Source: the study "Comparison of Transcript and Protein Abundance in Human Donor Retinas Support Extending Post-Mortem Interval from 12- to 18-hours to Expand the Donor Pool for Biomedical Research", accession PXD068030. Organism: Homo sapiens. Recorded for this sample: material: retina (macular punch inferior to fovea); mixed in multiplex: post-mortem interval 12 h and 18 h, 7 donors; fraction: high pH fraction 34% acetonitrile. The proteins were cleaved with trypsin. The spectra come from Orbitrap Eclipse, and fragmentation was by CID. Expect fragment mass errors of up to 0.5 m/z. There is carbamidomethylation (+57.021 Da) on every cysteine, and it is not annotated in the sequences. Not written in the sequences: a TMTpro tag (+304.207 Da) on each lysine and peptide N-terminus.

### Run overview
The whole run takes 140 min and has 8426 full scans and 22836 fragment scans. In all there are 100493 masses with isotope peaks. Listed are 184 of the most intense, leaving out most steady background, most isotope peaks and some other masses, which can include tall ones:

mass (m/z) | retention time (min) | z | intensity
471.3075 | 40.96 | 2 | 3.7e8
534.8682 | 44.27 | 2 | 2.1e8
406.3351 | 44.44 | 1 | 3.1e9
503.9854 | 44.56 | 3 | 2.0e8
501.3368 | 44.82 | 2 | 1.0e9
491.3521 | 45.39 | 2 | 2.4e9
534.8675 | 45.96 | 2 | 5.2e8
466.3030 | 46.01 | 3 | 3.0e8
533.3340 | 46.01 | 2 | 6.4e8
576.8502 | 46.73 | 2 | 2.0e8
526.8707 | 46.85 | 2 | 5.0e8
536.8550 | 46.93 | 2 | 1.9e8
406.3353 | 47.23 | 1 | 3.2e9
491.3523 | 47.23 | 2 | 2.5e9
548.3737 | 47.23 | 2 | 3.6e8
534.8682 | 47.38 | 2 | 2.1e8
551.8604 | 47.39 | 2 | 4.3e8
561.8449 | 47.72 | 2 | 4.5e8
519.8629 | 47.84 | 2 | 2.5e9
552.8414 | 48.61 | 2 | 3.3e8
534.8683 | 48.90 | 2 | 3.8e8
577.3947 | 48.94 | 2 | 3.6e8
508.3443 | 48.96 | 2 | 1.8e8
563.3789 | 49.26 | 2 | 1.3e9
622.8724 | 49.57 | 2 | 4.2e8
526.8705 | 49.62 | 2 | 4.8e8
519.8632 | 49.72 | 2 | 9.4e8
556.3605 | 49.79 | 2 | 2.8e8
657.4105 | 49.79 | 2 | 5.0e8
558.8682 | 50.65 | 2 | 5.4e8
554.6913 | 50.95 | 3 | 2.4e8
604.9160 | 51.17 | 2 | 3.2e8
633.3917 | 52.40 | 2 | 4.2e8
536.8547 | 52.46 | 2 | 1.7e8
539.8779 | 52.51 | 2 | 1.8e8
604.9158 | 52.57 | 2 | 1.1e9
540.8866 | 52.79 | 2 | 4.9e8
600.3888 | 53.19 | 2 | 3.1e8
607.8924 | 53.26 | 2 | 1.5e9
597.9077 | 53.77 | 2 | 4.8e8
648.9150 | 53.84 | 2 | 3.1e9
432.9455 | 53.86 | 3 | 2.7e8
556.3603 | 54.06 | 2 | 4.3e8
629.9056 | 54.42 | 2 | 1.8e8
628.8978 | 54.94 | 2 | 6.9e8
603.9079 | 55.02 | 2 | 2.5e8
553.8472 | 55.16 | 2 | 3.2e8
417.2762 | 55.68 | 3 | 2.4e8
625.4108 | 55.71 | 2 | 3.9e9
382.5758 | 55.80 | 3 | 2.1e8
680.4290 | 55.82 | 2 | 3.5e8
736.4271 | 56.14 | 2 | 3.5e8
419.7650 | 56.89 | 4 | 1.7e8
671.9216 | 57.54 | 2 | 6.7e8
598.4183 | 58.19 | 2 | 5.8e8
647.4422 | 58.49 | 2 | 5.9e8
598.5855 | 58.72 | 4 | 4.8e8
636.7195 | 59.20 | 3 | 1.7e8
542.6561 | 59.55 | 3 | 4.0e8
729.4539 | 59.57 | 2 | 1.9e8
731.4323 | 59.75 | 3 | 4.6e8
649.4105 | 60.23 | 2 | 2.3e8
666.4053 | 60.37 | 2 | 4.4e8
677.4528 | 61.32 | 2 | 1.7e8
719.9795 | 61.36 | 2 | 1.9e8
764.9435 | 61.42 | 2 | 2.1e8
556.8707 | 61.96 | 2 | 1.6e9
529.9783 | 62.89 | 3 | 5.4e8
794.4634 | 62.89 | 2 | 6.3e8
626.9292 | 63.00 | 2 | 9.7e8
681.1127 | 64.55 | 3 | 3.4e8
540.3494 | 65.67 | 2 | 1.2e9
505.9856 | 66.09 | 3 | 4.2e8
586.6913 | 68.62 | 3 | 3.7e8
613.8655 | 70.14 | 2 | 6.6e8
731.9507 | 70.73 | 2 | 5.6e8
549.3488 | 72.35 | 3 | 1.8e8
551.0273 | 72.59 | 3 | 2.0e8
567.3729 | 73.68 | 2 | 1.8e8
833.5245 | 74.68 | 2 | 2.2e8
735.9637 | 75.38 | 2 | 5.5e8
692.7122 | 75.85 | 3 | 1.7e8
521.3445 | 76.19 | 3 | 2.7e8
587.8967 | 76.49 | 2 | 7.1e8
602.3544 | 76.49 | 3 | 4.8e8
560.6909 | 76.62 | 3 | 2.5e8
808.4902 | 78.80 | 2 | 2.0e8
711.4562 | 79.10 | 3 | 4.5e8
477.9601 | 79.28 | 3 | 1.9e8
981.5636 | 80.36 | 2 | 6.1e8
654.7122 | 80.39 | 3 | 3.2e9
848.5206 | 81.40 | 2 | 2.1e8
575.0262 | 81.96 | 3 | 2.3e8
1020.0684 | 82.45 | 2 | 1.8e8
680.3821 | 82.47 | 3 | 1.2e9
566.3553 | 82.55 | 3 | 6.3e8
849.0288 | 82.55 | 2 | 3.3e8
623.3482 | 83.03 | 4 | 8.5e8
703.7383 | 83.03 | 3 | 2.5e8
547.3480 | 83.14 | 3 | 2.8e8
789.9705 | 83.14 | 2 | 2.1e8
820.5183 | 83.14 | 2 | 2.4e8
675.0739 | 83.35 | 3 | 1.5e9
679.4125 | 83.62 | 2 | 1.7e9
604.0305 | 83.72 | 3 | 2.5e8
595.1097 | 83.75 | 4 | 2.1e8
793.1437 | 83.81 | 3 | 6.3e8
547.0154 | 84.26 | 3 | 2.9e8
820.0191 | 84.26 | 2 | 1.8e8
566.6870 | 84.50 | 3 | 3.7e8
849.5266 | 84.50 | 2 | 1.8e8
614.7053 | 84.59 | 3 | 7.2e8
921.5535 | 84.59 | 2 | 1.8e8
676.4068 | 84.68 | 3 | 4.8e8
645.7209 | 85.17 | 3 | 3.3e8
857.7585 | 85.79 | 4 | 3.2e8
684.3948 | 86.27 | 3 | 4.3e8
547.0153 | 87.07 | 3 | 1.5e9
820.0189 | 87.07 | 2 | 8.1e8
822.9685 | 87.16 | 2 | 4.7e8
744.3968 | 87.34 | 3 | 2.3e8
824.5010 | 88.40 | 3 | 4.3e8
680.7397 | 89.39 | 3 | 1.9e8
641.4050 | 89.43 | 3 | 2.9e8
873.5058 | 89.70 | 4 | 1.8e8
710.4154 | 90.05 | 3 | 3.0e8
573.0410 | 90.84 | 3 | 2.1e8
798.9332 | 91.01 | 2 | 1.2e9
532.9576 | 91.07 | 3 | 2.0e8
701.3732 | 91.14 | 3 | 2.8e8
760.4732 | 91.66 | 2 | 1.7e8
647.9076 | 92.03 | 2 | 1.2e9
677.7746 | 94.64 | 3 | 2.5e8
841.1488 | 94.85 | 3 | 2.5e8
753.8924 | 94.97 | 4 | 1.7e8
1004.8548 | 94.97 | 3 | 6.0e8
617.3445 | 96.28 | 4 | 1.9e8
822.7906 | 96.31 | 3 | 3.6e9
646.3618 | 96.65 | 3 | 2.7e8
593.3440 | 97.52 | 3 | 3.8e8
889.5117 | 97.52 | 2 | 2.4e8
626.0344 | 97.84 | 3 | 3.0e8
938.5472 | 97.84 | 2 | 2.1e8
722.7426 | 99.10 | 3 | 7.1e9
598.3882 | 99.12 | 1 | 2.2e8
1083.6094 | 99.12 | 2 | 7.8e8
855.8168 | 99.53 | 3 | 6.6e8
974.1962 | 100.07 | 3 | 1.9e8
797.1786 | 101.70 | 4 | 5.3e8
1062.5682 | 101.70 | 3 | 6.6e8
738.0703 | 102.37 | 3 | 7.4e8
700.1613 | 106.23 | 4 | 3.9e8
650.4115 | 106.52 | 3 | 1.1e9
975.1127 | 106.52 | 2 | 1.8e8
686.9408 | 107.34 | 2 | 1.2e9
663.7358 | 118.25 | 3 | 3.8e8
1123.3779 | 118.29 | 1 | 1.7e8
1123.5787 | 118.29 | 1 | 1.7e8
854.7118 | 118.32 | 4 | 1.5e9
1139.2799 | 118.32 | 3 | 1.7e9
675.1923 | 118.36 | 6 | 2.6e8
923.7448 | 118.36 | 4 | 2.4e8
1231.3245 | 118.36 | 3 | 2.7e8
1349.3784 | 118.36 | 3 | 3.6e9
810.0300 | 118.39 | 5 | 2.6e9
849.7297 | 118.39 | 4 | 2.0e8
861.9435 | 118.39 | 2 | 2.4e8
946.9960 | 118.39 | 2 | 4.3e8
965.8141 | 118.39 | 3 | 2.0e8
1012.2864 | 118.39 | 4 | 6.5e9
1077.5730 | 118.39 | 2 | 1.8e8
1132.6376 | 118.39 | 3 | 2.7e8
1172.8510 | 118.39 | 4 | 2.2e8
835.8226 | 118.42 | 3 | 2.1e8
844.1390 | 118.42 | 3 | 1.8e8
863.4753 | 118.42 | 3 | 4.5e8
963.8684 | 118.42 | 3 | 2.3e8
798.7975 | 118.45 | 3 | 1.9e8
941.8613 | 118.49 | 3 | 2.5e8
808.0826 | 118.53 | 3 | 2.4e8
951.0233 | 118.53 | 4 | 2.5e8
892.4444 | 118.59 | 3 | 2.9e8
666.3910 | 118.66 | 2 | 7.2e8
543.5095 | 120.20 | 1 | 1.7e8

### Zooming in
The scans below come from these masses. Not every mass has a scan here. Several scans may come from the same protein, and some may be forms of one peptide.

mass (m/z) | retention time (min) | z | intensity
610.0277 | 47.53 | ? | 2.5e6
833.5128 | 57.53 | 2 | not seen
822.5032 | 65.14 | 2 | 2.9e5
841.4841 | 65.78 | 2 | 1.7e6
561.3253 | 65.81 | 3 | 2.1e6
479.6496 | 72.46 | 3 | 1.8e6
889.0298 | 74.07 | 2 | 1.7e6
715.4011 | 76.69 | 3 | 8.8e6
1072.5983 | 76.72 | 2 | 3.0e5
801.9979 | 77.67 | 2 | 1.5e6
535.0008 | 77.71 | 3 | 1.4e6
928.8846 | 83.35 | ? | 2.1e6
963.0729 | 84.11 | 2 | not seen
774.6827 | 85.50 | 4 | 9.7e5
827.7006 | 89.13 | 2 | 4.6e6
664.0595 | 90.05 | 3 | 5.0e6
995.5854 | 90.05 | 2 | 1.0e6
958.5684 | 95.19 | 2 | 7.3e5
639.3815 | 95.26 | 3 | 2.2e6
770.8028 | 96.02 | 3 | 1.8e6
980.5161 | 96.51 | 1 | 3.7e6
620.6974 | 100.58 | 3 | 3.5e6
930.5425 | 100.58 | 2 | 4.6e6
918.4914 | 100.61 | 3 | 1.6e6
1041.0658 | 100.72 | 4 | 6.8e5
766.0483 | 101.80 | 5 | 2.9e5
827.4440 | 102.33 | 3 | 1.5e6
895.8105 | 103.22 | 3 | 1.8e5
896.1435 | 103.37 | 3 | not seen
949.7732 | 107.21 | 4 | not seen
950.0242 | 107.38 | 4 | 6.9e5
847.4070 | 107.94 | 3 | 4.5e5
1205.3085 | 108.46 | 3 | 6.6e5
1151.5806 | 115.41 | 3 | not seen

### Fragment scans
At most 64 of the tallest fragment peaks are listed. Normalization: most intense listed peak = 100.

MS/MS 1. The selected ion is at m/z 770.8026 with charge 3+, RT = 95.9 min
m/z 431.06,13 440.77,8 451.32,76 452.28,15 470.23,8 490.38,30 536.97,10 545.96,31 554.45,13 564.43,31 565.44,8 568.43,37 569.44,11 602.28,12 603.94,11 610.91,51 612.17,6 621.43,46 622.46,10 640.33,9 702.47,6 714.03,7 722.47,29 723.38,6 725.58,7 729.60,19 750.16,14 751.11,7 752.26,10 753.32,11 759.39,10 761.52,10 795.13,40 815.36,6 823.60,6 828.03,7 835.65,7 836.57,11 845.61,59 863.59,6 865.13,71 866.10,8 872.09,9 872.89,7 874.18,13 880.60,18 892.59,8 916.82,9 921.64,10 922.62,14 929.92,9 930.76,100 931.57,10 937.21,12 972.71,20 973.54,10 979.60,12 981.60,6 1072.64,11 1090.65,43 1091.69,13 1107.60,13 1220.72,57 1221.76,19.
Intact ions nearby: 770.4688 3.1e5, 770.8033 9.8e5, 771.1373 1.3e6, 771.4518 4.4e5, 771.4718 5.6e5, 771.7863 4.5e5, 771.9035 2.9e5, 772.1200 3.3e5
What each peak is: 440.77 [b(5)(2+)] | 451.32 [y(1)] | 452.28 [y(1)+i] | 536.97 [y(8)-H2O(2+)] | 545.96 [y(8)(2+)] | 564.43 [y(2)] | 565.44 [y(2)+i] | 610.91 [b(8)(2+)] | 621.43 [y(3)] | 622.46 [y(3)+i] | 722.47 [y(4)] | 723.38 [y(4)+i] | 729.60 [b(11)-H2O(2+)] | 795.13 [b(12)(2+)] | 835.65 [y(5)] | 836.57 [b(13)-H2O(2+)] | 845.61 [b(13)(2+)] | 865.13 [b(14)-H2O(2+)] | 874.18 [b(14)(2+)] | 880.60 [b(5)] | 892.59 [y(6)] | 921.64 [b(15)-H2O(2+)] | 930.76 [b(15)(2+)] | 979.60 [b(6)] | 1072.64 [y(8)-H2O] | 1090.65 [y(8)] | 1091.69 [y(8)+i] | 1107.60 [b(7)] | 1220.72 [b(8)] | 1221.76 [b(8)+i]
First choice: LAYDIVQLPTGLTGIK
Posterior probability: 99%
Not ruled out: none

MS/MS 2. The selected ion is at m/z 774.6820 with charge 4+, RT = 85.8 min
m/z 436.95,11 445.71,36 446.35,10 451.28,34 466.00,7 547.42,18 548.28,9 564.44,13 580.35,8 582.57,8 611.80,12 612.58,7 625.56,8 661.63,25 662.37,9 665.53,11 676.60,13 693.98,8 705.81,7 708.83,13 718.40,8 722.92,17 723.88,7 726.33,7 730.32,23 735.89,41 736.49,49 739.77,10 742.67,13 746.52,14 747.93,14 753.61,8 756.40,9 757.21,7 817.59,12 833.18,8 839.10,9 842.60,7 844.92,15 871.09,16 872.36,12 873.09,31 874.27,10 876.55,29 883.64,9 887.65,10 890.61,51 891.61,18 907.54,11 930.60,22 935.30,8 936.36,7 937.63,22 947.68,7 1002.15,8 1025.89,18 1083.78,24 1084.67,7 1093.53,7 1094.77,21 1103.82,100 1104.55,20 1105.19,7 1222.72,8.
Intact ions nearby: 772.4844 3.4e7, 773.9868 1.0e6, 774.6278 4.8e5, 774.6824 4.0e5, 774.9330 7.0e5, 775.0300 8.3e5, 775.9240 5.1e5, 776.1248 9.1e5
What each peak is: 445.71 [y(5)(2+)] | 451.28 [y(1)] | 547.42 [y(2)-NH3 or b(6)(2+)] | 564.44 [y(2)] | 582.57 [y(9)(3+)] | 625.56 [y(10)(3+)] | 665.53 [y(3)] | 676.60 [b(8)(2+)] | 718.40 [b(3)] | 722.92 [y(12)(3+)] | 735.89 [y(7)(2+)] | 817.59 [b(4)] | 873.09 [y(9)(2+)] | 887.65 [b(11)(2+)] | 890.61 [y(5)] | 891.61 [y(5)+i] | 930.60 [b(5)] | 937.63 [y(10)(2+)] | 1002.15 [y(11)(2+)] | 1083.78 [y(12)(2+)] | 1093.53 [b(6)] | 1094.77 [b(12)-H2O(2+)] | 1103.82 [b(12)(2+)] | 1222.72 [b(7)]
First choice: IWNVIYEEN(deam)CFKPQTIK
Posterior probability: 85%
Not ruled out: none

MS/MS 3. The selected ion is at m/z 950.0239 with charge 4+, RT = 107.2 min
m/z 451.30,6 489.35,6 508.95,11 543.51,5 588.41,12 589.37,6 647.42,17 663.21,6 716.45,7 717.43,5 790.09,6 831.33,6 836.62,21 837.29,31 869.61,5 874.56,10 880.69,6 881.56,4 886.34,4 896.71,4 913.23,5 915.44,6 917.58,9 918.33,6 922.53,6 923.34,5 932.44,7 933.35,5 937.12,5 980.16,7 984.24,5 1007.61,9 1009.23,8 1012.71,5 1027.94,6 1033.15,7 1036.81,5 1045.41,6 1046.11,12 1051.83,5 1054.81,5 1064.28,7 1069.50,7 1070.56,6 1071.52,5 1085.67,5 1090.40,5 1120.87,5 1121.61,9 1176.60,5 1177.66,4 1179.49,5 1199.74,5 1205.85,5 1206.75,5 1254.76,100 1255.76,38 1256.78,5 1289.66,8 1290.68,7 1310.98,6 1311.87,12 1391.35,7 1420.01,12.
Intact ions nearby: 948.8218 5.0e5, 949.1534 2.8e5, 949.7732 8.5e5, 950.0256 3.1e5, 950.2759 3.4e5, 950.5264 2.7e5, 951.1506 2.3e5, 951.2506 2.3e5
What each peak is: 489.35 [b(2)] | 508.95 [b(7)(2+)] | 588.41 [b(3)] | 589.37 [b(3)+i] | 716.45 [b(4)] | 831.33 [b(5)] | 836.62 [y(23)(3+)] | 874.56 [y(24)(3+)] | 880.69 [y(8)] | 1007.61 [y(18)(2+)] | 1176.60 [b(8)] | 1177.66 [b(8)+i] | 1289.66 [b(9)] | 1290.68 [b(9)+i]
First choice: AIVQDQGCLPGLILFMDHPNPPVVHSALLALR as its M+1 isotope
Posterior probability: 30%
Not ruled out: AIVQDQGCLPGLILFMDHPN(deam)PPVVHSALLALR (25%)
The 1 Da shift has two readings: isotope or deamidation.

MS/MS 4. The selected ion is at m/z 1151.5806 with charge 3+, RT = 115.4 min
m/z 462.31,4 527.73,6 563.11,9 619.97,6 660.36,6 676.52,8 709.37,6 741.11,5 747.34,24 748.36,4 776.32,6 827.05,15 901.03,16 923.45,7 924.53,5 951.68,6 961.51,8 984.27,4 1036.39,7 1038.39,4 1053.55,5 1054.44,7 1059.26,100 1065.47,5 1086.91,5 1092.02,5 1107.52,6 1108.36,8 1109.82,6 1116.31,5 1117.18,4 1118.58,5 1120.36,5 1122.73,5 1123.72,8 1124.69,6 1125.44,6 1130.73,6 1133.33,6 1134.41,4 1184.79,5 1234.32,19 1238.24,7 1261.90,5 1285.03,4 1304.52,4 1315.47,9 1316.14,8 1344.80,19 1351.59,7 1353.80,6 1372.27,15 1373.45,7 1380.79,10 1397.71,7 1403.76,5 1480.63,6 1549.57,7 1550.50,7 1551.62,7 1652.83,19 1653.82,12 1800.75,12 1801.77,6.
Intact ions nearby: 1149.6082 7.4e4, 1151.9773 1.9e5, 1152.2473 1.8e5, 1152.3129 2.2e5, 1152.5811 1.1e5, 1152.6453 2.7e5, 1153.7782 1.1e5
What each peak is: 747.34 [y(7)] | 748.36 [y(7)+i] | 827.05 [b(13)(2+)] | 901.03 [y(17)(2+)] | 923.45 [b(6)] | 924.53 [b(6)+i] | 951.68 [y(18)(2+)] | 961.51 [y(9)] | 1036.39 [b(7)-H2O] | 1054.44 [b(7)] | 1107.52 [b(8)-H2O] | 1315.47 [y(25)(2+)] | 1344.80 [b(23)-H2O(2+)] | 1351.59 [b(10)] | 1353.80 [b(23)(2+)] | 1652.83 [b(13)] | 1653.82 [b(13)+i] | 1800.75 [y(17)] | 1801.77 [y(17)+i]
First choice: MGMEAVMALLEATPDTPACVVTLSGNQSVR
Posterior probability: 90%
Not ruled out: none

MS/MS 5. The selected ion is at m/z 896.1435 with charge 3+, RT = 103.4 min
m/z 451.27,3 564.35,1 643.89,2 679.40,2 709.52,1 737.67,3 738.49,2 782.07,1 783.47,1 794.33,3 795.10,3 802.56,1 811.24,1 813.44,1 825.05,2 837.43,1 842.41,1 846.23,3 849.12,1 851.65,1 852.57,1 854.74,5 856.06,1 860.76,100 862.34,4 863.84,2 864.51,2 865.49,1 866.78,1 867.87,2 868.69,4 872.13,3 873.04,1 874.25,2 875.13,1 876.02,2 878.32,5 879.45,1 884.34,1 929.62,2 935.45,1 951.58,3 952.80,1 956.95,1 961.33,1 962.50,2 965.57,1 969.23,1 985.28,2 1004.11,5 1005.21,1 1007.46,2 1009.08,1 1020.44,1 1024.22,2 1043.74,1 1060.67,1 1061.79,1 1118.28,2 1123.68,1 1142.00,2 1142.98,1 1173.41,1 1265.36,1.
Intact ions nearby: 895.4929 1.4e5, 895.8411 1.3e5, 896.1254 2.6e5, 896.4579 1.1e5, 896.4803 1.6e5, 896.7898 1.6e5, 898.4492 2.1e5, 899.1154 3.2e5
What each peak is: 451.27 [y(1)] | 643.89 [b(9)(2+)] | 794.33 [b(12)(2+)] | 951.58 [y(6)] | 1004.11 [b(16)(2+)]
First choice: VDYM(ox)GSSILMGIFSNADLK as its M+1 isotope
Posterior probability: 80%
Not ruled out: VDYMGSSILM(ox)GIFSNADLK as its M+1 isotope (10%)
The fragments leave the site open.

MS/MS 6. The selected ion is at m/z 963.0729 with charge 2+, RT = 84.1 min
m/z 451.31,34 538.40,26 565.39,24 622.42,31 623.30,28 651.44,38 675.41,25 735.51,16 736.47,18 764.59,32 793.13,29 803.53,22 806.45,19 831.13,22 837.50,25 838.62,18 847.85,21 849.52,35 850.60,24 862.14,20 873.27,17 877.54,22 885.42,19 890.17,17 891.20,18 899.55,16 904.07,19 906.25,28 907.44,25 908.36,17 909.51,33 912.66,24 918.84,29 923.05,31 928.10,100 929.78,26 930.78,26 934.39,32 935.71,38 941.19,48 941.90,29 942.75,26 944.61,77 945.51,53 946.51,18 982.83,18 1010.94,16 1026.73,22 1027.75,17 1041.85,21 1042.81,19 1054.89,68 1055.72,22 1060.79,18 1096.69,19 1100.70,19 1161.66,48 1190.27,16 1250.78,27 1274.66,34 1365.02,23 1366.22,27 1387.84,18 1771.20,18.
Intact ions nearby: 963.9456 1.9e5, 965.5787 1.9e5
What each peak is: 451.31 [y(1)] | 538.40 [y(2)] | 651.44 [y(3)] | 675.41 [b(4)] | 764.59 [y(4)] | 803.53 [b(5)] | 877.54 [y(5)] | 934.39 [b(6)] | 1161.66 [b(8)] | 1250.78 [y(8)] | 1274.66 [b(9)] | 1387.84 [b(10)]
First choice: ALADQMNLILSK
Posterior probability: 99%
Not ruled out: none

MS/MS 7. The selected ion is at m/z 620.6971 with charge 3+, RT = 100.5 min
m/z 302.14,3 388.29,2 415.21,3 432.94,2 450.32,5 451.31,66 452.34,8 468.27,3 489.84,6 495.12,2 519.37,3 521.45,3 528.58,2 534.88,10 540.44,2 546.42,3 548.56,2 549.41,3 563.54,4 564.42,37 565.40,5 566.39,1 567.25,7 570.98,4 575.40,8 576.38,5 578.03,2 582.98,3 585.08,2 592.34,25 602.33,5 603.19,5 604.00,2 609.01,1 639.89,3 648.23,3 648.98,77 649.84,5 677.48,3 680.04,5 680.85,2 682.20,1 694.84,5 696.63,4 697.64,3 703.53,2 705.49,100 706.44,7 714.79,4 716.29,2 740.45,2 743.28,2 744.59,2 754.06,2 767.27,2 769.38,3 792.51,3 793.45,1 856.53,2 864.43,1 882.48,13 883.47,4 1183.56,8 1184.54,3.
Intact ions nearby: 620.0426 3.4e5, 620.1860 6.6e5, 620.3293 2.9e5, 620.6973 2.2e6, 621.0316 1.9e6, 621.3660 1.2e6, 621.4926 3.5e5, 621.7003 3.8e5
What each peak is: 451.31 [y(1)] | 452.34 [y(1)+i] | 468.27 [b(1)] | 489.84 [y(5)(2+)] | 534.88 [b(6)(2+)] | 549.41 [b(2)-H2O] | 564.42 [y(2)] | 565.40 [y(2)+i] | 567.25 [b(2)] | 592.34 [b(7)(2+)] | 639.89 [b(8)-H2O(2+)] | 648.98 [b(8)(2+)] | 677.48 [y(3)] | 705.49 [b(9)(2+)] | 769.38 [b(4)] | 792.51 [y(4)] | 793.45 [y(4)+i] | 882.48 [b(5)] | 883.47 [b(5)+i] | 1183.56 [b(7)] | 1184.54 [b(7)+i]
First choice: YVN(deam)SIWDLLK
Posterior probability: 98%
Not ruled out: none

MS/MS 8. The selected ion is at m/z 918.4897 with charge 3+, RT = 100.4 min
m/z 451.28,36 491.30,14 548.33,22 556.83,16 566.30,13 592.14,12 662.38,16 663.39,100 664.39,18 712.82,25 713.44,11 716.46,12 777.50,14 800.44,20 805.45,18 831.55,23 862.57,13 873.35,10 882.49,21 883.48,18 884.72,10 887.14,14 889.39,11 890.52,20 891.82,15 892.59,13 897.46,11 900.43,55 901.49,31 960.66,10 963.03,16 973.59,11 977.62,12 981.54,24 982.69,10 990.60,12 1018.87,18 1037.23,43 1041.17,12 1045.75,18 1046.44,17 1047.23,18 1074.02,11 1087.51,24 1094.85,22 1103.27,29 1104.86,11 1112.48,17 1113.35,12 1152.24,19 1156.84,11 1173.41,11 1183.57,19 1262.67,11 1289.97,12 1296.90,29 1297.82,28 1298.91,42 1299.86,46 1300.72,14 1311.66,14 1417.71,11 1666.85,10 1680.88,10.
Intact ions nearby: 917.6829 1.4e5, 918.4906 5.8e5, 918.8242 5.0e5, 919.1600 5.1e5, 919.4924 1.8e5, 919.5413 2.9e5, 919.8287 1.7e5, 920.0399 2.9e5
What each peak is: 451.28 [y(1)] | 548.33 [y(2)-H2O or y(11)(3+)] | 566.30 [y(2)] | 663.39 [y(3)] | 664.39 [y(3)+i] | 712.82 [b(10)(2+)] | 800.44 [y(4)] | 882.49 [b(5)] | 887.14 [y(12)(2+)] | 901.49 [y(5)] | 977.62 [b(14)(2+)] | 981.54 [b(6)] | 982.69 [b(6)+i] | 1037.23 [b(15)-H2O(2+)] | 1087.51 [y(6)] | 1094.85 [b(16)(2+)] | 1112.48 [b(7)] | 1113.35 [b(7)+i] | 1152.24 [b(17)(2+)] | 1183.57 [b(8)] | 1311.66 [b(9)] | 1666.85 [b(12)]
First choice: SFTNQVMAQIELWTHPDK
Posterior probability: 99%
Not ruled out: none

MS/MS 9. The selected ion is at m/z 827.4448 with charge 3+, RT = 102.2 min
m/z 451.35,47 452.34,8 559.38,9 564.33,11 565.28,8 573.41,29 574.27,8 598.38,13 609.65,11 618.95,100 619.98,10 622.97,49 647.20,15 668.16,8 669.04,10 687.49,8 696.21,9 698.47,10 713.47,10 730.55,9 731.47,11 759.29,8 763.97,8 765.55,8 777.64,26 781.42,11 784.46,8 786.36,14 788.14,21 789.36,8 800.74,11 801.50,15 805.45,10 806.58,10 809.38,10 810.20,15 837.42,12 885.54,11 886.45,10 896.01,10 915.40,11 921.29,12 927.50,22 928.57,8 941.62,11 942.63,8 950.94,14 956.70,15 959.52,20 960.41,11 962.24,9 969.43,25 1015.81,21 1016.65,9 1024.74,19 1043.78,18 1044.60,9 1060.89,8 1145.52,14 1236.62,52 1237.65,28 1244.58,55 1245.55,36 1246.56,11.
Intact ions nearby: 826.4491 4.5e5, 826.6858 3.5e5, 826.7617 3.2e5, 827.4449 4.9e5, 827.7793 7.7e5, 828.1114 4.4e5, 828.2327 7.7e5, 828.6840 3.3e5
What each peak is: 451.35 [y(1)] | 452.34 [y(1)+i] | 618.95 [y(8)(2+)] | 622.97 [b(8)(2+)] | 777.64 [b(11)(2+)] | 927.50 [y(5)] | 928.57 [y(5)+i] | 941.62 [y(14)(2+)] | 959.52 [b(6)] | 960.41 [b(6)+i] | 1145.52 [b(7)] | 1236.62 [y(8)] | 1237.65 [y(8)+i] | 1244.58 [b(8)] | 1245.55 [b(8)+i]
First choice: MYVFGGWVPLVM(ox)DDVK
Posterior probability: 90%
Not ruled out: none

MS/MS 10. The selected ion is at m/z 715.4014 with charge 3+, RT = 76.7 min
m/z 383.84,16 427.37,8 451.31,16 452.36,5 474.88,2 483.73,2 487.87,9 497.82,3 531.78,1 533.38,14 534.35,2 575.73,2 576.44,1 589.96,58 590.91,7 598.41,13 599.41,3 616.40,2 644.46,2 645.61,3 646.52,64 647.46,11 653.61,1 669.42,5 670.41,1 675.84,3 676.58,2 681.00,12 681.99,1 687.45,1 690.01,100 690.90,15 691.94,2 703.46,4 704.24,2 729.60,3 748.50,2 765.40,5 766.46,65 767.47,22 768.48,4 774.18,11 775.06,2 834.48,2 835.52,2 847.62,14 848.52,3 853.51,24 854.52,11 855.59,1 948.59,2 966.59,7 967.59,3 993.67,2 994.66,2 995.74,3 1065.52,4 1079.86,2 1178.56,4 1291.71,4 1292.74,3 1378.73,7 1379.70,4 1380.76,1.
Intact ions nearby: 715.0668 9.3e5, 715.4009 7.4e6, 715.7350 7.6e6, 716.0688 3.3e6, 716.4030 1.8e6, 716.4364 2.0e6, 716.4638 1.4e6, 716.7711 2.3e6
What each peak is: 383.84 [y(4)(2+)] | 427.37 [y(5)(2+)] | 451.31 [y(1)] | 452.36 [y(1)+i] | 533.38 [b(7)(2+)] | 575.73 [y(8)(2+)] | 589.96 [b(8)(2+)] | 598.41 [y(2)] | 599.41 [y(2)+i] | 646.52 [b(9)(2+)] | 669.42 [y(3)] | 670.41 [y(3)+i] | 681.00 [b(10)-H2O(2+)] | 690.01 [b(10)(2+)] | 729.60 [b(11)-H2O(2+)] | 766.46 [y(4)] | 767.47 [y(4)+i] | 774.18 [b(12)(2+)] | 847.62 [b(13)(2+)] | 853.51 [y(5)] | 854.52 [y(5)+i] | 966.59 [y(6)] | 967.59 [y(6)+i] | 1065.52 [b(7)] | 1178.56 [b(8)] | 1291.71 [b(9)] | 1378.73 [b(10)] | 1379.70 [b(10)+i]
First choice: GCALQCAILSPAFK
Posterior probability: 99%
Not ruled out: none

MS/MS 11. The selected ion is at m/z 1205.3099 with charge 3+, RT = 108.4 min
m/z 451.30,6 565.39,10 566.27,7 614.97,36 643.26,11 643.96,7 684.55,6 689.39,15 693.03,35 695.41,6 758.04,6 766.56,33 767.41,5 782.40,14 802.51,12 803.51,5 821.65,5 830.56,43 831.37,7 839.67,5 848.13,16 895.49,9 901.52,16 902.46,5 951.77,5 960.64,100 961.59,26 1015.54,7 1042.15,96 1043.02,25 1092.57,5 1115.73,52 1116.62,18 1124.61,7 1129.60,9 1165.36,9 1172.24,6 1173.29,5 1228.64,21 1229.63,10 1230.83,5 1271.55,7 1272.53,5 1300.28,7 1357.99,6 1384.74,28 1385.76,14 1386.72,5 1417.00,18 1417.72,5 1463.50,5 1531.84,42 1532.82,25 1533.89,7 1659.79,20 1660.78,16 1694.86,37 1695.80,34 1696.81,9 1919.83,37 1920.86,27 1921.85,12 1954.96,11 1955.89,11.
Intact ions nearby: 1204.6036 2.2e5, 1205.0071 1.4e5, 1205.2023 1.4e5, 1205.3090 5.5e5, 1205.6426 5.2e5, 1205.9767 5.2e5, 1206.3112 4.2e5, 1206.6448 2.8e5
What each peak is: 451.30 [y(1)] | 565.39 [b(8)(2+)] | 614.97 [b(9)(2+)] | 643.26 [b(10)(2+)] | 689.39 [b(4)] | 693.03 [b(11)(2+)] | 695.41 [y(3)] | 766.56 [b(12)(2+)] | 782.40 [y(4)] | 802.51 [b(5)] | 803.51 [b(5)+i] | 830.56 [y(11)(2+)] | 848.13 [b(13)(2+)] | 895.49 [y(5)] | 901.52 [b(6)] | 902.46 [b(6)+i] | 960.64 [y(13)(2+)] | 1015.54 [b(7)] | 1042.15 [y(14)(2+)] | 1115.73 [y(15)(2+)] | 1124.61 [y(7)] | 1129.60 [b(8)] | 1165.36 [y(16)(2+)] | 1172.24 [b(18)(2+)] | 1228.64 [b(9)] | 1229.63 [b(9)+i] | 1271.55 [y(8)] | 1272.53 [y(8)+i] | 1300.28 [y(19)(2+)] | 1384.74 [b(11)] | 1385.76 [b(11)+i] | 1417.00 [b(22)(2+)] | 1417.72 [y(9)-NH3] | 1463.50 [y(22)(2+)] | 1531.84 [b(12)] | 1532.82 [b(12)+i] | 1659.79 [y(11)] | 1660.78 [y(11)+i] | 1694.86 [b(13)] | 1695.80 [b(13)+i] | 1919.83 [y(13)] | 1920.86 [y(13)+i] | 1954.96 [b(15)] | 1955.89 [b(15)+i]
First choice: DVGILVNNVGVFYPYPQYFTQLSEDK
Posterior probability: 99%
Not ruled out: none

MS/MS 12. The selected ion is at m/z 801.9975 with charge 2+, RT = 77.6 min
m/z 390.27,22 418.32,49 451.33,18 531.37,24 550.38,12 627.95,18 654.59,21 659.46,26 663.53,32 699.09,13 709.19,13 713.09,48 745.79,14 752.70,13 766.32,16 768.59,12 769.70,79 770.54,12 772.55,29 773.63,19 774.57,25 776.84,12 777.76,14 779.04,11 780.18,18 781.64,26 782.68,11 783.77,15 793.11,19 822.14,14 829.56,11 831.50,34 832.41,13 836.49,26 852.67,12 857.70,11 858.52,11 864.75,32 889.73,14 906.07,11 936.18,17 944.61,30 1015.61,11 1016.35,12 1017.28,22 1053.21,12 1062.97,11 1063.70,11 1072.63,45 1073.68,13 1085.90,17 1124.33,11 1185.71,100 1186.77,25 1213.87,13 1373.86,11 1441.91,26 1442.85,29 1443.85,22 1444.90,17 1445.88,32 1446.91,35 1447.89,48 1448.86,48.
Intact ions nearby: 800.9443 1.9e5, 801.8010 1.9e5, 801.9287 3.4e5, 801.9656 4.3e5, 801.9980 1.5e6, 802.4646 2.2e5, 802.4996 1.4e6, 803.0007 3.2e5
What each peak is: 390.27 [y(4)] | 418.32 [b(1)] | 531.37 [b(2)] | 659.46 [b(3)] | 772.55 [b(4)] | 774.57 [y(8)] | 793.11 [precursor-H2O(2+)] | 829.56 [b(5)] | 831.50 [y(9)] | 832.41 [y(9)+i] | 944.61 [y(10)] | 1072.63 [y(11)] | 1073.68 [y(11)+i] | 1185.71 [y(12)] | 1186.77 [y(12)+i] | 1213.87 [b(9)]
First choice: IIQLGGTIIGSAR
Posterior probability: 99%
Not ruled out: none

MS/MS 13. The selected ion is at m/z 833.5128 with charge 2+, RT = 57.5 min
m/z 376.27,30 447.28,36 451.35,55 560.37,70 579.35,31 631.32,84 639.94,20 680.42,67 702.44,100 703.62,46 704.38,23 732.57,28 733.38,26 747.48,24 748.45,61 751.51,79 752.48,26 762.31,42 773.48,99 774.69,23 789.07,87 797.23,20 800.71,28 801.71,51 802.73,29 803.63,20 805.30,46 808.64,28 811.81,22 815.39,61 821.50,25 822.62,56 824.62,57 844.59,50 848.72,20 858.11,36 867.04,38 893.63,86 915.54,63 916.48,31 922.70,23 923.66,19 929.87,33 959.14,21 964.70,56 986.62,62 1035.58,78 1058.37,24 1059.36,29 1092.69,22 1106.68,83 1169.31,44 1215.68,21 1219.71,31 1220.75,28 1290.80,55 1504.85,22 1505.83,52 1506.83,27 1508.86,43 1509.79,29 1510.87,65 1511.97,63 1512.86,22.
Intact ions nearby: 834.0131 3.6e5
What each peak is: 376.27 [b(1)] | 447.28 [b(2)] | 451.35 [y(1)] | 560.37 [b(3)] | 579.35 [y(2)] | 631.32 [b(4)] | 680.42 [y(3)] | 702.44 [b(5)] | 703.62 [b(5)+i] | 751.51 [y(4)] | 752.48 [y(4)+i] | 773.48 [b(6)] | 822.62 [y(5)] | 824.62 [precursor-H2O(2+)] | 844.59 [b(7)] | 893.63 [y(6)] | 915.54 [b(8)] | 916.48 [b(8)+i] | 964.70 [y(7)] | 986.62 [b(9)] | 1035.58 [y(8)] | 1106.68 [y(9)] | 1215.68 [b(11)] | 1219.71 [y(10)] | 1220.75 [y(10)+i] | 1290.80 [y(11)]
First choice: AALAAAAAATQK
Posterior probability: 99%
Not ruled out: none

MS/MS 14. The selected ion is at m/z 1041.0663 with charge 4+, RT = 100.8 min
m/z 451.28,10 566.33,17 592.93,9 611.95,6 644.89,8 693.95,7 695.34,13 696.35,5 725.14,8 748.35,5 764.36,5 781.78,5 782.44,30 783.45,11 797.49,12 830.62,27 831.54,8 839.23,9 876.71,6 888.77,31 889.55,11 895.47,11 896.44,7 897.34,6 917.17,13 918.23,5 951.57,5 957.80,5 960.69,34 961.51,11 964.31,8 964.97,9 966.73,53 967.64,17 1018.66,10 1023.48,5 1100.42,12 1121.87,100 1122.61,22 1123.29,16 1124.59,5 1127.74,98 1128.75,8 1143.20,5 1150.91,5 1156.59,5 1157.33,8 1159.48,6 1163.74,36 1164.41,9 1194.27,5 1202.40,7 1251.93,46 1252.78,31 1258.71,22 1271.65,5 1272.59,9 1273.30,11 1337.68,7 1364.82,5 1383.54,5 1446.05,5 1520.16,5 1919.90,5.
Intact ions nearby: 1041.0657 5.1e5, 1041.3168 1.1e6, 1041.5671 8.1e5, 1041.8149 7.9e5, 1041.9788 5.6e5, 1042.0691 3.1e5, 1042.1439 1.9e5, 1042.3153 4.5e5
Compared with scan 11, the neutral mass is about 547.33 Da heavier. Shared peaks include scan 11's y(3), y(4), y(5), y(7), y(8), y(11)(2+), y(13) and y(13)(2+). Moved by the same mass, divided by the ion's charge: that scan's b(8)(2+) to 839.23 (b(10)(2+) here), b(9)(2+) to 888.77 (b(11)(2+) here), b(10)(2+) to 917.17 (b(12)(2+) here), b(11)(2+) to 966.73 (b(13)(2+) here), b(13)(2+) to 1121.87 (b(15)(2+) here).
What each peak is: 451.28 [y(1)] | 566.33 [y(2)] | 695.34 [y(3)] | 696.35 [y(3)+i] | 725.14 [b(8)(2+)] | 764.36 [y(4)-H2O] | 782.44 [y(4)] | 783.45 [y(4)+i] | 830.62 [y(11)(2+)] | 839.23 [b(10)(2+)] | 888.77 [b(11)(2+)] | 895.47 [y(5)] | 896.44 [y(5)+i] | 917.17 [b(12)(2+)] | 960.69 [y(13)(2+)] | 966.73 [b(13)(2+)] | 1023.48 [y(6)] | 1121.87 [b(15)(2+)] | 1124.59 [y(7)] | 1251.93 [b(17)(2+)] | 1271.65 [y(8)] | 1446.05 [b(20)(2+)] | 1919.90 [y(13)]
First choice: DKDVGILVNNVGVFYPYPQYFTQLSEDK
Posterior probability: 99%
Not ruled out: none

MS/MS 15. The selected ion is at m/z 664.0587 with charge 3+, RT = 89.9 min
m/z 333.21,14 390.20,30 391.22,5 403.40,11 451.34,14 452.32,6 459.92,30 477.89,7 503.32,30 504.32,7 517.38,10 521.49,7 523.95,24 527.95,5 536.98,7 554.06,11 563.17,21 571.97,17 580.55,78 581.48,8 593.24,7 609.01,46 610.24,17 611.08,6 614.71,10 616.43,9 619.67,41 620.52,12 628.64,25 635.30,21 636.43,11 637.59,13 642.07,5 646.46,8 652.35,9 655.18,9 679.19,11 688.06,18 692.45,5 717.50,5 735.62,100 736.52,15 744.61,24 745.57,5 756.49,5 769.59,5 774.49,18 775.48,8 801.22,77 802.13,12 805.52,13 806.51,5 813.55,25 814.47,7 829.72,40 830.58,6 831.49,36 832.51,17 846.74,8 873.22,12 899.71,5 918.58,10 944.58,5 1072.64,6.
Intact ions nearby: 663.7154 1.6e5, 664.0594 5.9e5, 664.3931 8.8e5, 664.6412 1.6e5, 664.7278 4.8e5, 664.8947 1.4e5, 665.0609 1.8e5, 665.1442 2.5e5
Compared with scan 12, the neutral mass is about 387.17 Da heavier. Shared peaks include that scan's y(4), y(8), y(9), y(10) and y(11). Shifted by that mass: scan 12's b(1) to 805.52 (b(5) here), b(2) to 918.58 (b(6) here).
What each peak is: 333.21 [y(3)] | 390.20 [y(4)] | 391.22 [y(4)+i] | 459.92 [b(6)(2+)] | 503.32 [y(5)] | 504.32 [y(5)+i] | 527.95 [y(11)-H2O(2+)] | 536.98 [y(11)(2+)] | 580.55 [b(8)(2+)] | 593.24 [y(12)(2+)] | 609.01 [b(9)(2+)] | 616.43 [y(6)] | 637.59 [b(10)(2+)] | 688.06 [b(11)(2+)] | 692.45 [b(4)] | 717.50 [y(7)] | 735.62 [b(12)-H2O(2+)] | 744.61 [b(12)(2+)] | 756.49 [y(8)-H2O] | 774.49 [y(8)] | 775.48 [y(8)+i] | 801.22 [b(13)(2+)] | 805.52 [b(5)] | 806.51 [b(5)+i] | 829.72 [b(14)(2+)] | 831.49 [y(9)] | 832.51 [y(9)+i] | 873.22 [b(15)(2+)] | 899.71 [b(16)-H2O(2+)] | 918.58 [b(6)] | 944.58 [y(10)] | 1072.64 [y(11)]
First choice: SVSNIIQLGGTIIGSAR
Posterior probability: 99%
Not ruled out: none

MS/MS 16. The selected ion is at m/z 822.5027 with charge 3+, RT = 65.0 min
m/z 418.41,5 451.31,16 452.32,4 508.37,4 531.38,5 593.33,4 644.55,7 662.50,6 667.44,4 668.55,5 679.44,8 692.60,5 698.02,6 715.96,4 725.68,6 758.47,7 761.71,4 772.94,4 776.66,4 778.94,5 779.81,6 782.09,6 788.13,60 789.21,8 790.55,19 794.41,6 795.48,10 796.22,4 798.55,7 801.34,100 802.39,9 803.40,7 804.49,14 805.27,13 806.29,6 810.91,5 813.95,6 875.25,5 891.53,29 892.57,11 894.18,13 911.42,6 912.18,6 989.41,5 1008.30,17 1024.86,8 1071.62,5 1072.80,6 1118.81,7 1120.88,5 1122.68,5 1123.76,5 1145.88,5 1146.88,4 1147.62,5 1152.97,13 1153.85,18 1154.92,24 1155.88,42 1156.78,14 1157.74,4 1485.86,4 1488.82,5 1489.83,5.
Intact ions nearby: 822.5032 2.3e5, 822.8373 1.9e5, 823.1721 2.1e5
What each peak is: 418.41 [b(1)] | 451.31 [y(1)] | 452.32 [y(1)+i] | 531.38 [b(2)] | 644.55 [b(3)] | 679.44 [y(3)] | 698.02 [y(7)(2+)] | 788.13 [b(10)(2+)] | 790.55 [y(9)(2+)] | 794.41 [y(4)] | 798.55 [b(5)-NH3] | 891.53 [y(5)] | 892.57 [y(5)+i] | 894.18 [b(12)(2+)] | 1008.30 [b(14)(2+)] | 1024.86 [y(14)(2+)] | 1071.62 [b(8)]
First choice: LLIGNANAAKPDLDK
Posterior probability: 99%
Not ruled out: none

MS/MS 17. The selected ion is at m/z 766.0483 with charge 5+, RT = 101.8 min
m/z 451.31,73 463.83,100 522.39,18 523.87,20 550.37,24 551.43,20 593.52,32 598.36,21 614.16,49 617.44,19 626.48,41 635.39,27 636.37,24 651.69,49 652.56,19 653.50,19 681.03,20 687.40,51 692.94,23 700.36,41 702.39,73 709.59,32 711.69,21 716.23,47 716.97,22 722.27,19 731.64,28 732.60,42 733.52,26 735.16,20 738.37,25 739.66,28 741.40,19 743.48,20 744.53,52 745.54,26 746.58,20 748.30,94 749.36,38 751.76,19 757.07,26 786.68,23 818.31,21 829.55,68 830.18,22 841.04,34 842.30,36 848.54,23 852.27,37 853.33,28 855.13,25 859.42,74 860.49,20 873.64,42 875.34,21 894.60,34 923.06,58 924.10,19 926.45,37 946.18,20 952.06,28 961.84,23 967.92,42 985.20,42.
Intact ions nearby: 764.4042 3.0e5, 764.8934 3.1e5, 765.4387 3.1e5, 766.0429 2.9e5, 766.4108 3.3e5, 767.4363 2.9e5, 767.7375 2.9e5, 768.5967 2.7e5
What each peak is: 451.31 [y(1)] | 617.44 [b(3) or y(3)-H2O] | 635.39 [y(3)] | 732.60 [y(4)] | 733.52 [y(4)+i] | 741.40 [b(5)-H2O] | 829.55 [y(5)] | 926.45 [y(6)]
First choice: LQAAATLTEVANGIESLGVKPDLPPPPSK
Posterior probability: 99%
Not ruled out: none

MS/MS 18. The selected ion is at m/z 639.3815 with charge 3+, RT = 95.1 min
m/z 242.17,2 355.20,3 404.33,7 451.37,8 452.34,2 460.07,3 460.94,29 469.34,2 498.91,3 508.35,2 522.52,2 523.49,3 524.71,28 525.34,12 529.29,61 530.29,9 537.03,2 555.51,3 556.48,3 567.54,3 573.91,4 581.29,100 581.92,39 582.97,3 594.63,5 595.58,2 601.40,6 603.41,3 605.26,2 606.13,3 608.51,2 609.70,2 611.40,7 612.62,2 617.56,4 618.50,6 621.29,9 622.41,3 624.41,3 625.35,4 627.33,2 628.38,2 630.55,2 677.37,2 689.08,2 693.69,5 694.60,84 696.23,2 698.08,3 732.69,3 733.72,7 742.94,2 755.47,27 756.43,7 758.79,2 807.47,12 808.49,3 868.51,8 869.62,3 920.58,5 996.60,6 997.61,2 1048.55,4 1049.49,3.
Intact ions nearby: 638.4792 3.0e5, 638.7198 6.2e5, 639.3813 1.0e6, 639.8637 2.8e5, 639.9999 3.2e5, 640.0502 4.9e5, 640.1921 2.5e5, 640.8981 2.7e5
What each peak is: 460.94 [b(5)(2+)] | 498.91 [y(8)(2+)] | 524.71 [b(6)(2+)] | 529.29 [y(4)] | 530.29 [y(4)+i] | 555.51 [y(9)(2+)] | 581.29 [b(7)(2+)] | 624.41 [y(5)-H2O] | 625.35 [y(5)-NH3] | 677.37 [b(3)-NH3] | 694.60 [b(9)(2+)] | 742.94 [b(10)(2+)] | 755.47 [y(6)] | 756.43 [y(6)+i] | 807.47 [b(4)] | 808.49 [b(4)+i] | 868.51 [y(7)] | 869.62 [y(7)+i] | 920.58 [b(5)] | 996.60 [y(8)] | 997.61 [y(8)+i] | 1048.55 [b(6)] | 1049.49 [b(6)+i]
First choice: NFQIIQLIIPQER
Posterior probability: 99%
Not ruled out: none

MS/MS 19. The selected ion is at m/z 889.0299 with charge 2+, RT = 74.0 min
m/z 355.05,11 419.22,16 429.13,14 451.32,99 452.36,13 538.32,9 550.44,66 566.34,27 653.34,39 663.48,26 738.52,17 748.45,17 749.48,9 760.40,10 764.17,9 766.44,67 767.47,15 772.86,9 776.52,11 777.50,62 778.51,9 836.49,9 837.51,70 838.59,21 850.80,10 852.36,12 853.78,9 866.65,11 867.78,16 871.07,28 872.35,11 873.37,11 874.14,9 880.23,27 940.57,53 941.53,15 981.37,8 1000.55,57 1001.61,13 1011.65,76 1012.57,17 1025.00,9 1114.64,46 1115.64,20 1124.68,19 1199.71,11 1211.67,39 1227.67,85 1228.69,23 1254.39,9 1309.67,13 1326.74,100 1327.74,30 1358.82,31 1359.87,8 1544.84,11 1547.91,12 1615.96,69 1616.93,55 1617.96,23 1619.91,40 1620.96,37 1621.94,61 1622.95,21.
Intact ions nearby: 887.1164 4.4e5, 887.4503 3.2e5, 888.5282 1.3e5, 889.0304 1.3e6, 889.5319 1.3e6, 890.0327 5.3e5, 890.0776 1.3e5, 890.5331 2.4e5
What each peak is: 419.22 [b(1)] | 451.32 [y(1)] | 452.36 [y(1)+i] | 538.32 [a(2)] | 550.44 [y(2)] | 566.34 [b(2)] | 653.34 [b(3)] | 663.48 [y(3)] | 738.52 [a(4)] | 748.45 [b(4)-H2O] | 760.40 [y(4)-NH3] | 766.44 [b(4)] | 767.47 [b(4)+i] | 777.50 [y(4)] | 778.51 [y(4)+i] | 837.51 [b(5)] | 838.59 [b(5)+i] | 880.23 [precursor-H2O(2+)] | 940.57 [y(5)] | 941.53 [y(5)+i] | 1000.55 [b(6)] | 1001.61 [b(6)+i] | 1011.65 [y(6)] | 1012.57 [y(6)+i] | 1114.64 [b(7)] | 1115.64 [b(7)+i] | 1124.68 [y(7)] | 1199.71 [a(8)] | 1211.67 [y(8)] | 1227.67 [b(8)] | 1228.69 [b(8)+i] | 1309.67 [b(9)-NH3] | 1326.74 [b(9)] | 1327.74 [b(9)+i] | 1358.82 [y(9)] | 1359.87 [y(9)+i]
First choice: NFSIAYNIVK
Posterior probability: 99%
Not ruled out: none

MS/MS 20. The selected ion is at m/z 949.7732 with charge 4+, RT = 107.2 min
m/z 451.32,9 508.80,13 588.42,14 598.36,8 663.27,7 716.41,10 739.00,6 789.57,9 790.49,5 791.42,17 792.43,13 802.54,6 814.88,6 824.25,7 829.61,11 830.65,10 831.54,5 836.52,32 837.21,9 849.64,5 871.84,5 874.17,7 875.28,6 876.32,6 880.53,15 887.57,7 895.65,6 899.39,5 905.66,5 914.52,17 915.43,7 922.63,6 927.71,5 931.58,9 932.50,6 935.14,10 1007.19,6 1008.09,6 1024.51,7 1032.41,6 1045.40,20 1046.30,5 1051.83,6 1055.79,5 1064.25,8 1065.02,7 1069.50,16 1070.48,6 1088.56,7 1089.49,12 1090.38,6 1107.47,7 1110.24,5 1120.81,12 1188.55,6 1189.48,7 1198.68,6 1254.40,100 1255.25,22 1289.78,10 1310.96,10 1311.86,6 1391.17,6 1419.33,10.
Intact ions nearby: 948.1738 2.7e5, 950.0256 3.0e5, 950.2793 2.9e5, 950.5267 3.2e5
What each peak is: 508.80 [b(7)(2+)] | 588.42 [b(3)] | 716.41 [b(4)] | 836.52 [y(23)(3+)] | 880.53 [y(8)] | 931.58 [a(6)] | 1088.56 [b(17)(2+)] | 1120.81 [y(20)(2+)] | 1254.40 [y(23)(2+)] | 1289.78 [b(9)] | 1310.96 [y(24)(2+)] | 1419.33 [y(26)(2+)]
First choice: AIVQDQGCLPGLILFMDHPNPPVVHSALLALR
Posterior probability: 90%
Not ruled out: none

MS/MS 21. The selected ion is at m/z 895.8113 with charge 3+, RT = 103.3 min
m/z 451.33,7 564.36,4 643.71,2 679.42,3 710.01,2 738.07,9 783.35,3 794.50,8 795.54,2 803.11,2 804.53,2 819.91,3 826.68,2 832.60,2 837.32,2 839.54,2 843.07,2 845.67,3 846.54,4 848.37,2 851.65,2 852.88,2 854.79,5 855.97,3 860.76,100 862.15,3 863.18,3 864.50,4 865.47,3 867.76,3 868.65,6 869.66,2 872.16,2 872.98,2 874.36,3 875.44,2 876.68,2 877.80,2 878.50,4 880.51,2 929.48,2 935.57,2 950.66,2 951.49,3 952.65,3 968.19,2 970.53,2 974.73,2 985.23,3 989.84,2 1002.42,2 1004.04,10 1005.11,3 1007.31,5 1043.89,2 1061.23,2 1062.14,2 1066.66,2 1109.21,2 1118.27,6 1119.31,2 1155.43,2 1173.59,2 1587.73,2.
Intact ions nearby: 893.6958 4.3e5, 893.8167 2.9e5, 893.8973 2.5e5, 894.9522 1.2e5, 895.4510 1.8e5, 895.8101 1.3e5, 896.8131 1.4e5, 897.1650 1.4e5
What each peak is: 451.33 [y(1)] | 564.36 [y(2)] | 679.42 [y(3)] | 738.07 [b(11)(2+)] | 794.50 [b(12)(2+)] | 846.54 [y(5)-H2O] | 864.50 [y(5)] | 865.47 [y(5)+i] | 951.49 [y(6)] | 1002.42 [y(16)(2+)] | 1004.04 [b(16)(2+)] | 1109.21 [b(18)-H2O(2+)] | 1118.27 [b(18)(2+)] | 1173.59 [b(8)]
First choice: VDYM(ox)GSSILMGIFSNADLK
Posterior probability: 90%
Not ruled out: none

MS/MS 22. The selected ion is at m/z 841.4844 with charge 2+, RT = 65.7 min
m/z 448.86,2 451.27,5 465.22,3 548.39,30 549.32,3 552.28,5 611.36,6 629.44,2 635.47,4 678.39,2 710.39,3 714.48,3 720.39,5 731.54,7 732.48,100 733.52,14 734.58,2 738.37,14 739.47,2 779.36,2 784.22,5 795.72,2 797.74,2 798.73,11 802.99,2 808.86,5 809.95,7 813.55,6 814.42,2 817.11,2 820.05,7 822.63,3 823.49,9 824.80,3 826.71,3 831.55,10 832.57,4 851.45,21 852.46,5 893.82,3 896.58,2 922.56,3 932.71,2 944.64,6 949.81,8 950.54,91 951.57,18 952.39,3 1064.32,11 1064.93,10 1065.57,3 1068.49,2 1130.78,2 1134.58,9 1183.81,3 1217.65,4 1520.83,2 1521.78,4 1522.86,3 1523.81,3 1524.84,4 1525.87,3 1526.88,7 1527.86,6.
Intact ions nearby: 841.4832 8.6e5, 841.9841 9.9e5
What each peak is: 451.27 [y(1)] | 465.22 [b(1)] | 548.39 [y(2)] | 549.32 [y(2)+i] | 552.28 [b(2)] | 635.47 [y(3)] | 710.39 [a(3)] | 714.48 [y(4)-H2O] | 720.39 [b(3)-H2O] | 732.48 [y(4)] | 733.52 [y(4)+i] | 738.37 [b(3)] | 739.47 [b(3)+i] | 813.55 [y(5)-H2O] | 823.49 [a(4)] | 831.55 [y(5)] | 851.45 [b(4)] | 852.46 [b(4)+i] | 922.56 [a(5)] | 944.64 [y(6)] | 950.54 [b(5)] | 951.57 [b(5)+i] | 1130.78 [y(7)] | 1134.58 [b(7)] | 1217.65 [y(8)]
First choice: CSWLVPSPK
Posterior probability: 99%
Not ruled out: none

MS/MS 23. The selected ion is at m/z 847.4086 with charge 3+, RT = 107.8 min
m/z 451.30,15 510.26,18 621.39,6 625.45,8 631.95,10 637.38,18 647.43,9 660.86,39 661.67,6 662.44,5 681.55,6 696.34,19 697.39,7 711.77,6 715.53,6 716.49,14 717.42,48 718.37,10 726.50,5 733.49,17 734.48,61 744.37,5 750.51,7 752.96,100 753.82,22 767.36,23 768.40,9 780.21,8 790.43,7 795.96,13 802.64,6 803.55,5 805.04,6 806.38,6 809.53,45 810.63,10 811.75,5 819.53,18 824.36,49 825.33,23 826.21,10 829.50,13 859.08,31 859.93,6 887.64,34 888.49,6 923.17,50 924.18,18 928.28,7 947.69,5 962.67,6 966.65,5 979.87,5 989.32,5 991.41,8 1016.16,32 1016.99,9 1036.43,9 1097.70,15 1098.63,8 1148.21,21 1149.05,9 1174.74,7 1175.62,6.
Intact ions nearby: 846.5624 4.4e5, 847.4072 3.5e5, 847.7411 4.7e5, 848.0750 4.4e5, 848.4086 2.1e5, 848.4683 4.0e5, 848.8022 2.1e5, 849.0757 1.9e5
What each peak is: 510.26 [y(4)] | 637.38 [y(12)-H2O(2+)] | 660.86 [b(8)(2+)] | 696.34 [y(5)] | 697.39 [y(5)+i] | 717.42 [b(9)(2+)] | 752.96 [b(10)(2+)] | 767.36 [y(6)] | 768.40 [y(6)+i] | 806.38 [y(7)-H2O] | 809.53 [b(11)(2+)] | 824.36 [y(7)] | 825.33 [y(7)+i] | 859.08 [b(12)(2+)] | 887.64 [b(13)(2+)] | 923.17 [b(14)(2+)] | 989.32 [b(5)] | 1016.16 [b(15)(2+)] | 1036.43 [y(9)] | 1097.70 [b(16)(2+)] | 1148.21 [b(17)(2+)]
First choice: SCNCYMEALALVGAWYTAR
Posterior probability: 90%
Not ruled out: none

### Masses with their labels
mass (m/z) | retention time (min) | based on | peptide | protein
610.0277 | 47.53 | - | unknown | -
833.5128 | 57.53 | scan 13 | AALAAAAAATQK | HCFC1
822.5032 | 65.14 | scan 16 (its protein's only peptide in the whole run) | LLIGNANAAKPDLDK | TOMM70 (rests on one peptide)
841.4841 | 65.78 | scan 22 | CSWLVPSPK | HSDL1
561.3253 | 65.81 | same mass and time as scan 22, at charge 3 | CSWLVPSPK | HSDL1
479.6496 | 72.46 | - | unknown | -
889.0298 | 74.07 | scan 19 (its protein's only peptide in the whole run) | NFSIAYNIVK | RPE65 (rests on one peptide)
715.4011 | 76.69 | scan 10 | GCALQCAILSPAFK | HSPA4 (or a close relative)
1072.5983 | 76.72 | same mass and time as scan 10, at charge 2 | GCALQCAILSPAFK | HSPA4 (or a close relative)
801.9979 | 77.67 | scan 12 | IIQLGGTIIGSAR | PFKL
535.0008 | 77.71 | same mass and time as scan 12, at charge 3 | IIQLGGTIIGSAR | PFKL
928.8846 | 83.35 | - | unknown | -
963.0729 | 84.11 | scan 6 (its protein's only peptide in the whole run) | ALADQMNLILSK | ABCD2 (rests on one peptide)
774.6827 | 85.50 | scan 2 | IWNVIYEEN(deam)CFKPQTIK | ERO1A
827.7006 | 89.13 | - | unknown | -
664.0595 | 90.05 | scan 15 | SVSNIIQLGGTIIGSAR | PFKL
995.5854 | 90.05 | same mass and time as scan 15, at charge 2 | SVSNIIQLGGTIIGSAR | PFKL
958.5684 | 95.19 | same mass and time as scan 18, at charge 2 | NFQIIQLIIPQER | MTMR7
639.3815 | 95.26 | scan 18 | NFQIIQLIIPQER | MTMR7
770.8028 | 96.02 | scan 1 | LAYDIVQLPTGLTGIK | HSPA4
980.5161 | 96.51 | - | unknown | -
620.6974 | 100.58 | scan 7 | YVN(deam)SIWDLLK | CUL3
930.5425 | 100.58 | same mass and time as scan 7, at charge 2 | YVN(deam)SIWDLLK | CUL3
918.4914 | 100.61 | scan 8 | SFTNQVMAQIELWTHPDK | AHCY
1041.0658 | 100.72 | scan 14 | DKDVGILVNNVGVFYPYPQYFTQLSEDK | HSDL1
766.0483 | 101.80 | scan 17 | LQAAATLTEVANGIESLGVKPDLPPPPSK | HCFC1
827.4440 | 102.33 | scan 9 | MYVFGGWVPLVM(ox)DDVK | HCFC1
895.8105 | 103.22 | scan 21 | VDYM(ox)GSSILMGIFSNADLK | BLTP1
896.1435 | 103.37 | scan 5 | VDYM(ox)GSSILMGIFSNADLK as its M+1 isotope (site uncertain) | BLTP1
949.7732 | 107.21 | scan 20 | AIVQDQGCLPGLILFMDHPNPPVVHSALLALR | ARMC1
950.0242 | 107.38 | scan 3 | AIVQDQGCLPGLILFMDHPNPPVVHSALLALR as its M+1 isotope (only a guess) | ARMC1, if the peptide is right
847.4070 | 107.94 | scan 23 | SCNCYMEALALVGAWYTAR | HSDL1
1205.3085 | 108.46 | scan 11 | DVGILVNNVGVFYPYPQYFTQLSEDK | HSDL1
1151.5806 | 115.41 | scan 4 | MGMEAVMALLEATPDTPACVVTLSGNQSVR | PFKL

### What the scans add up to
- Scans 1 and 10: 2 peptides of Heat shock 70 kDa protein 4 (HSPA4, P34932). These scans cover residues 87-102 and 375-388 of its 840 residues. 1 of the peptides could also come from a close relative.
- Scans 4, 12 and 15: 3 peptides of ATP-dependent 6-phosphofructokinase, liver type (PFKL, P17858). These scans cover residues 72-88 and 316-345 of its 780 residues.
- Scans 9, 13 and 17: 3 peptides of Host cell factor 1 (HCFC1, P51610). These scans cover residues 267-282, 547-558 and 1775-1803 of its 2035 residues.
- Scans 11, 14, 22 and 23: 4 peptides of Inactive hydroxysteroid dehydrogenase-like protein 1 (HSDL1, Q3SXM5). These scans cover residues 17-35, 142-169 and 265-273 of its 330 residues.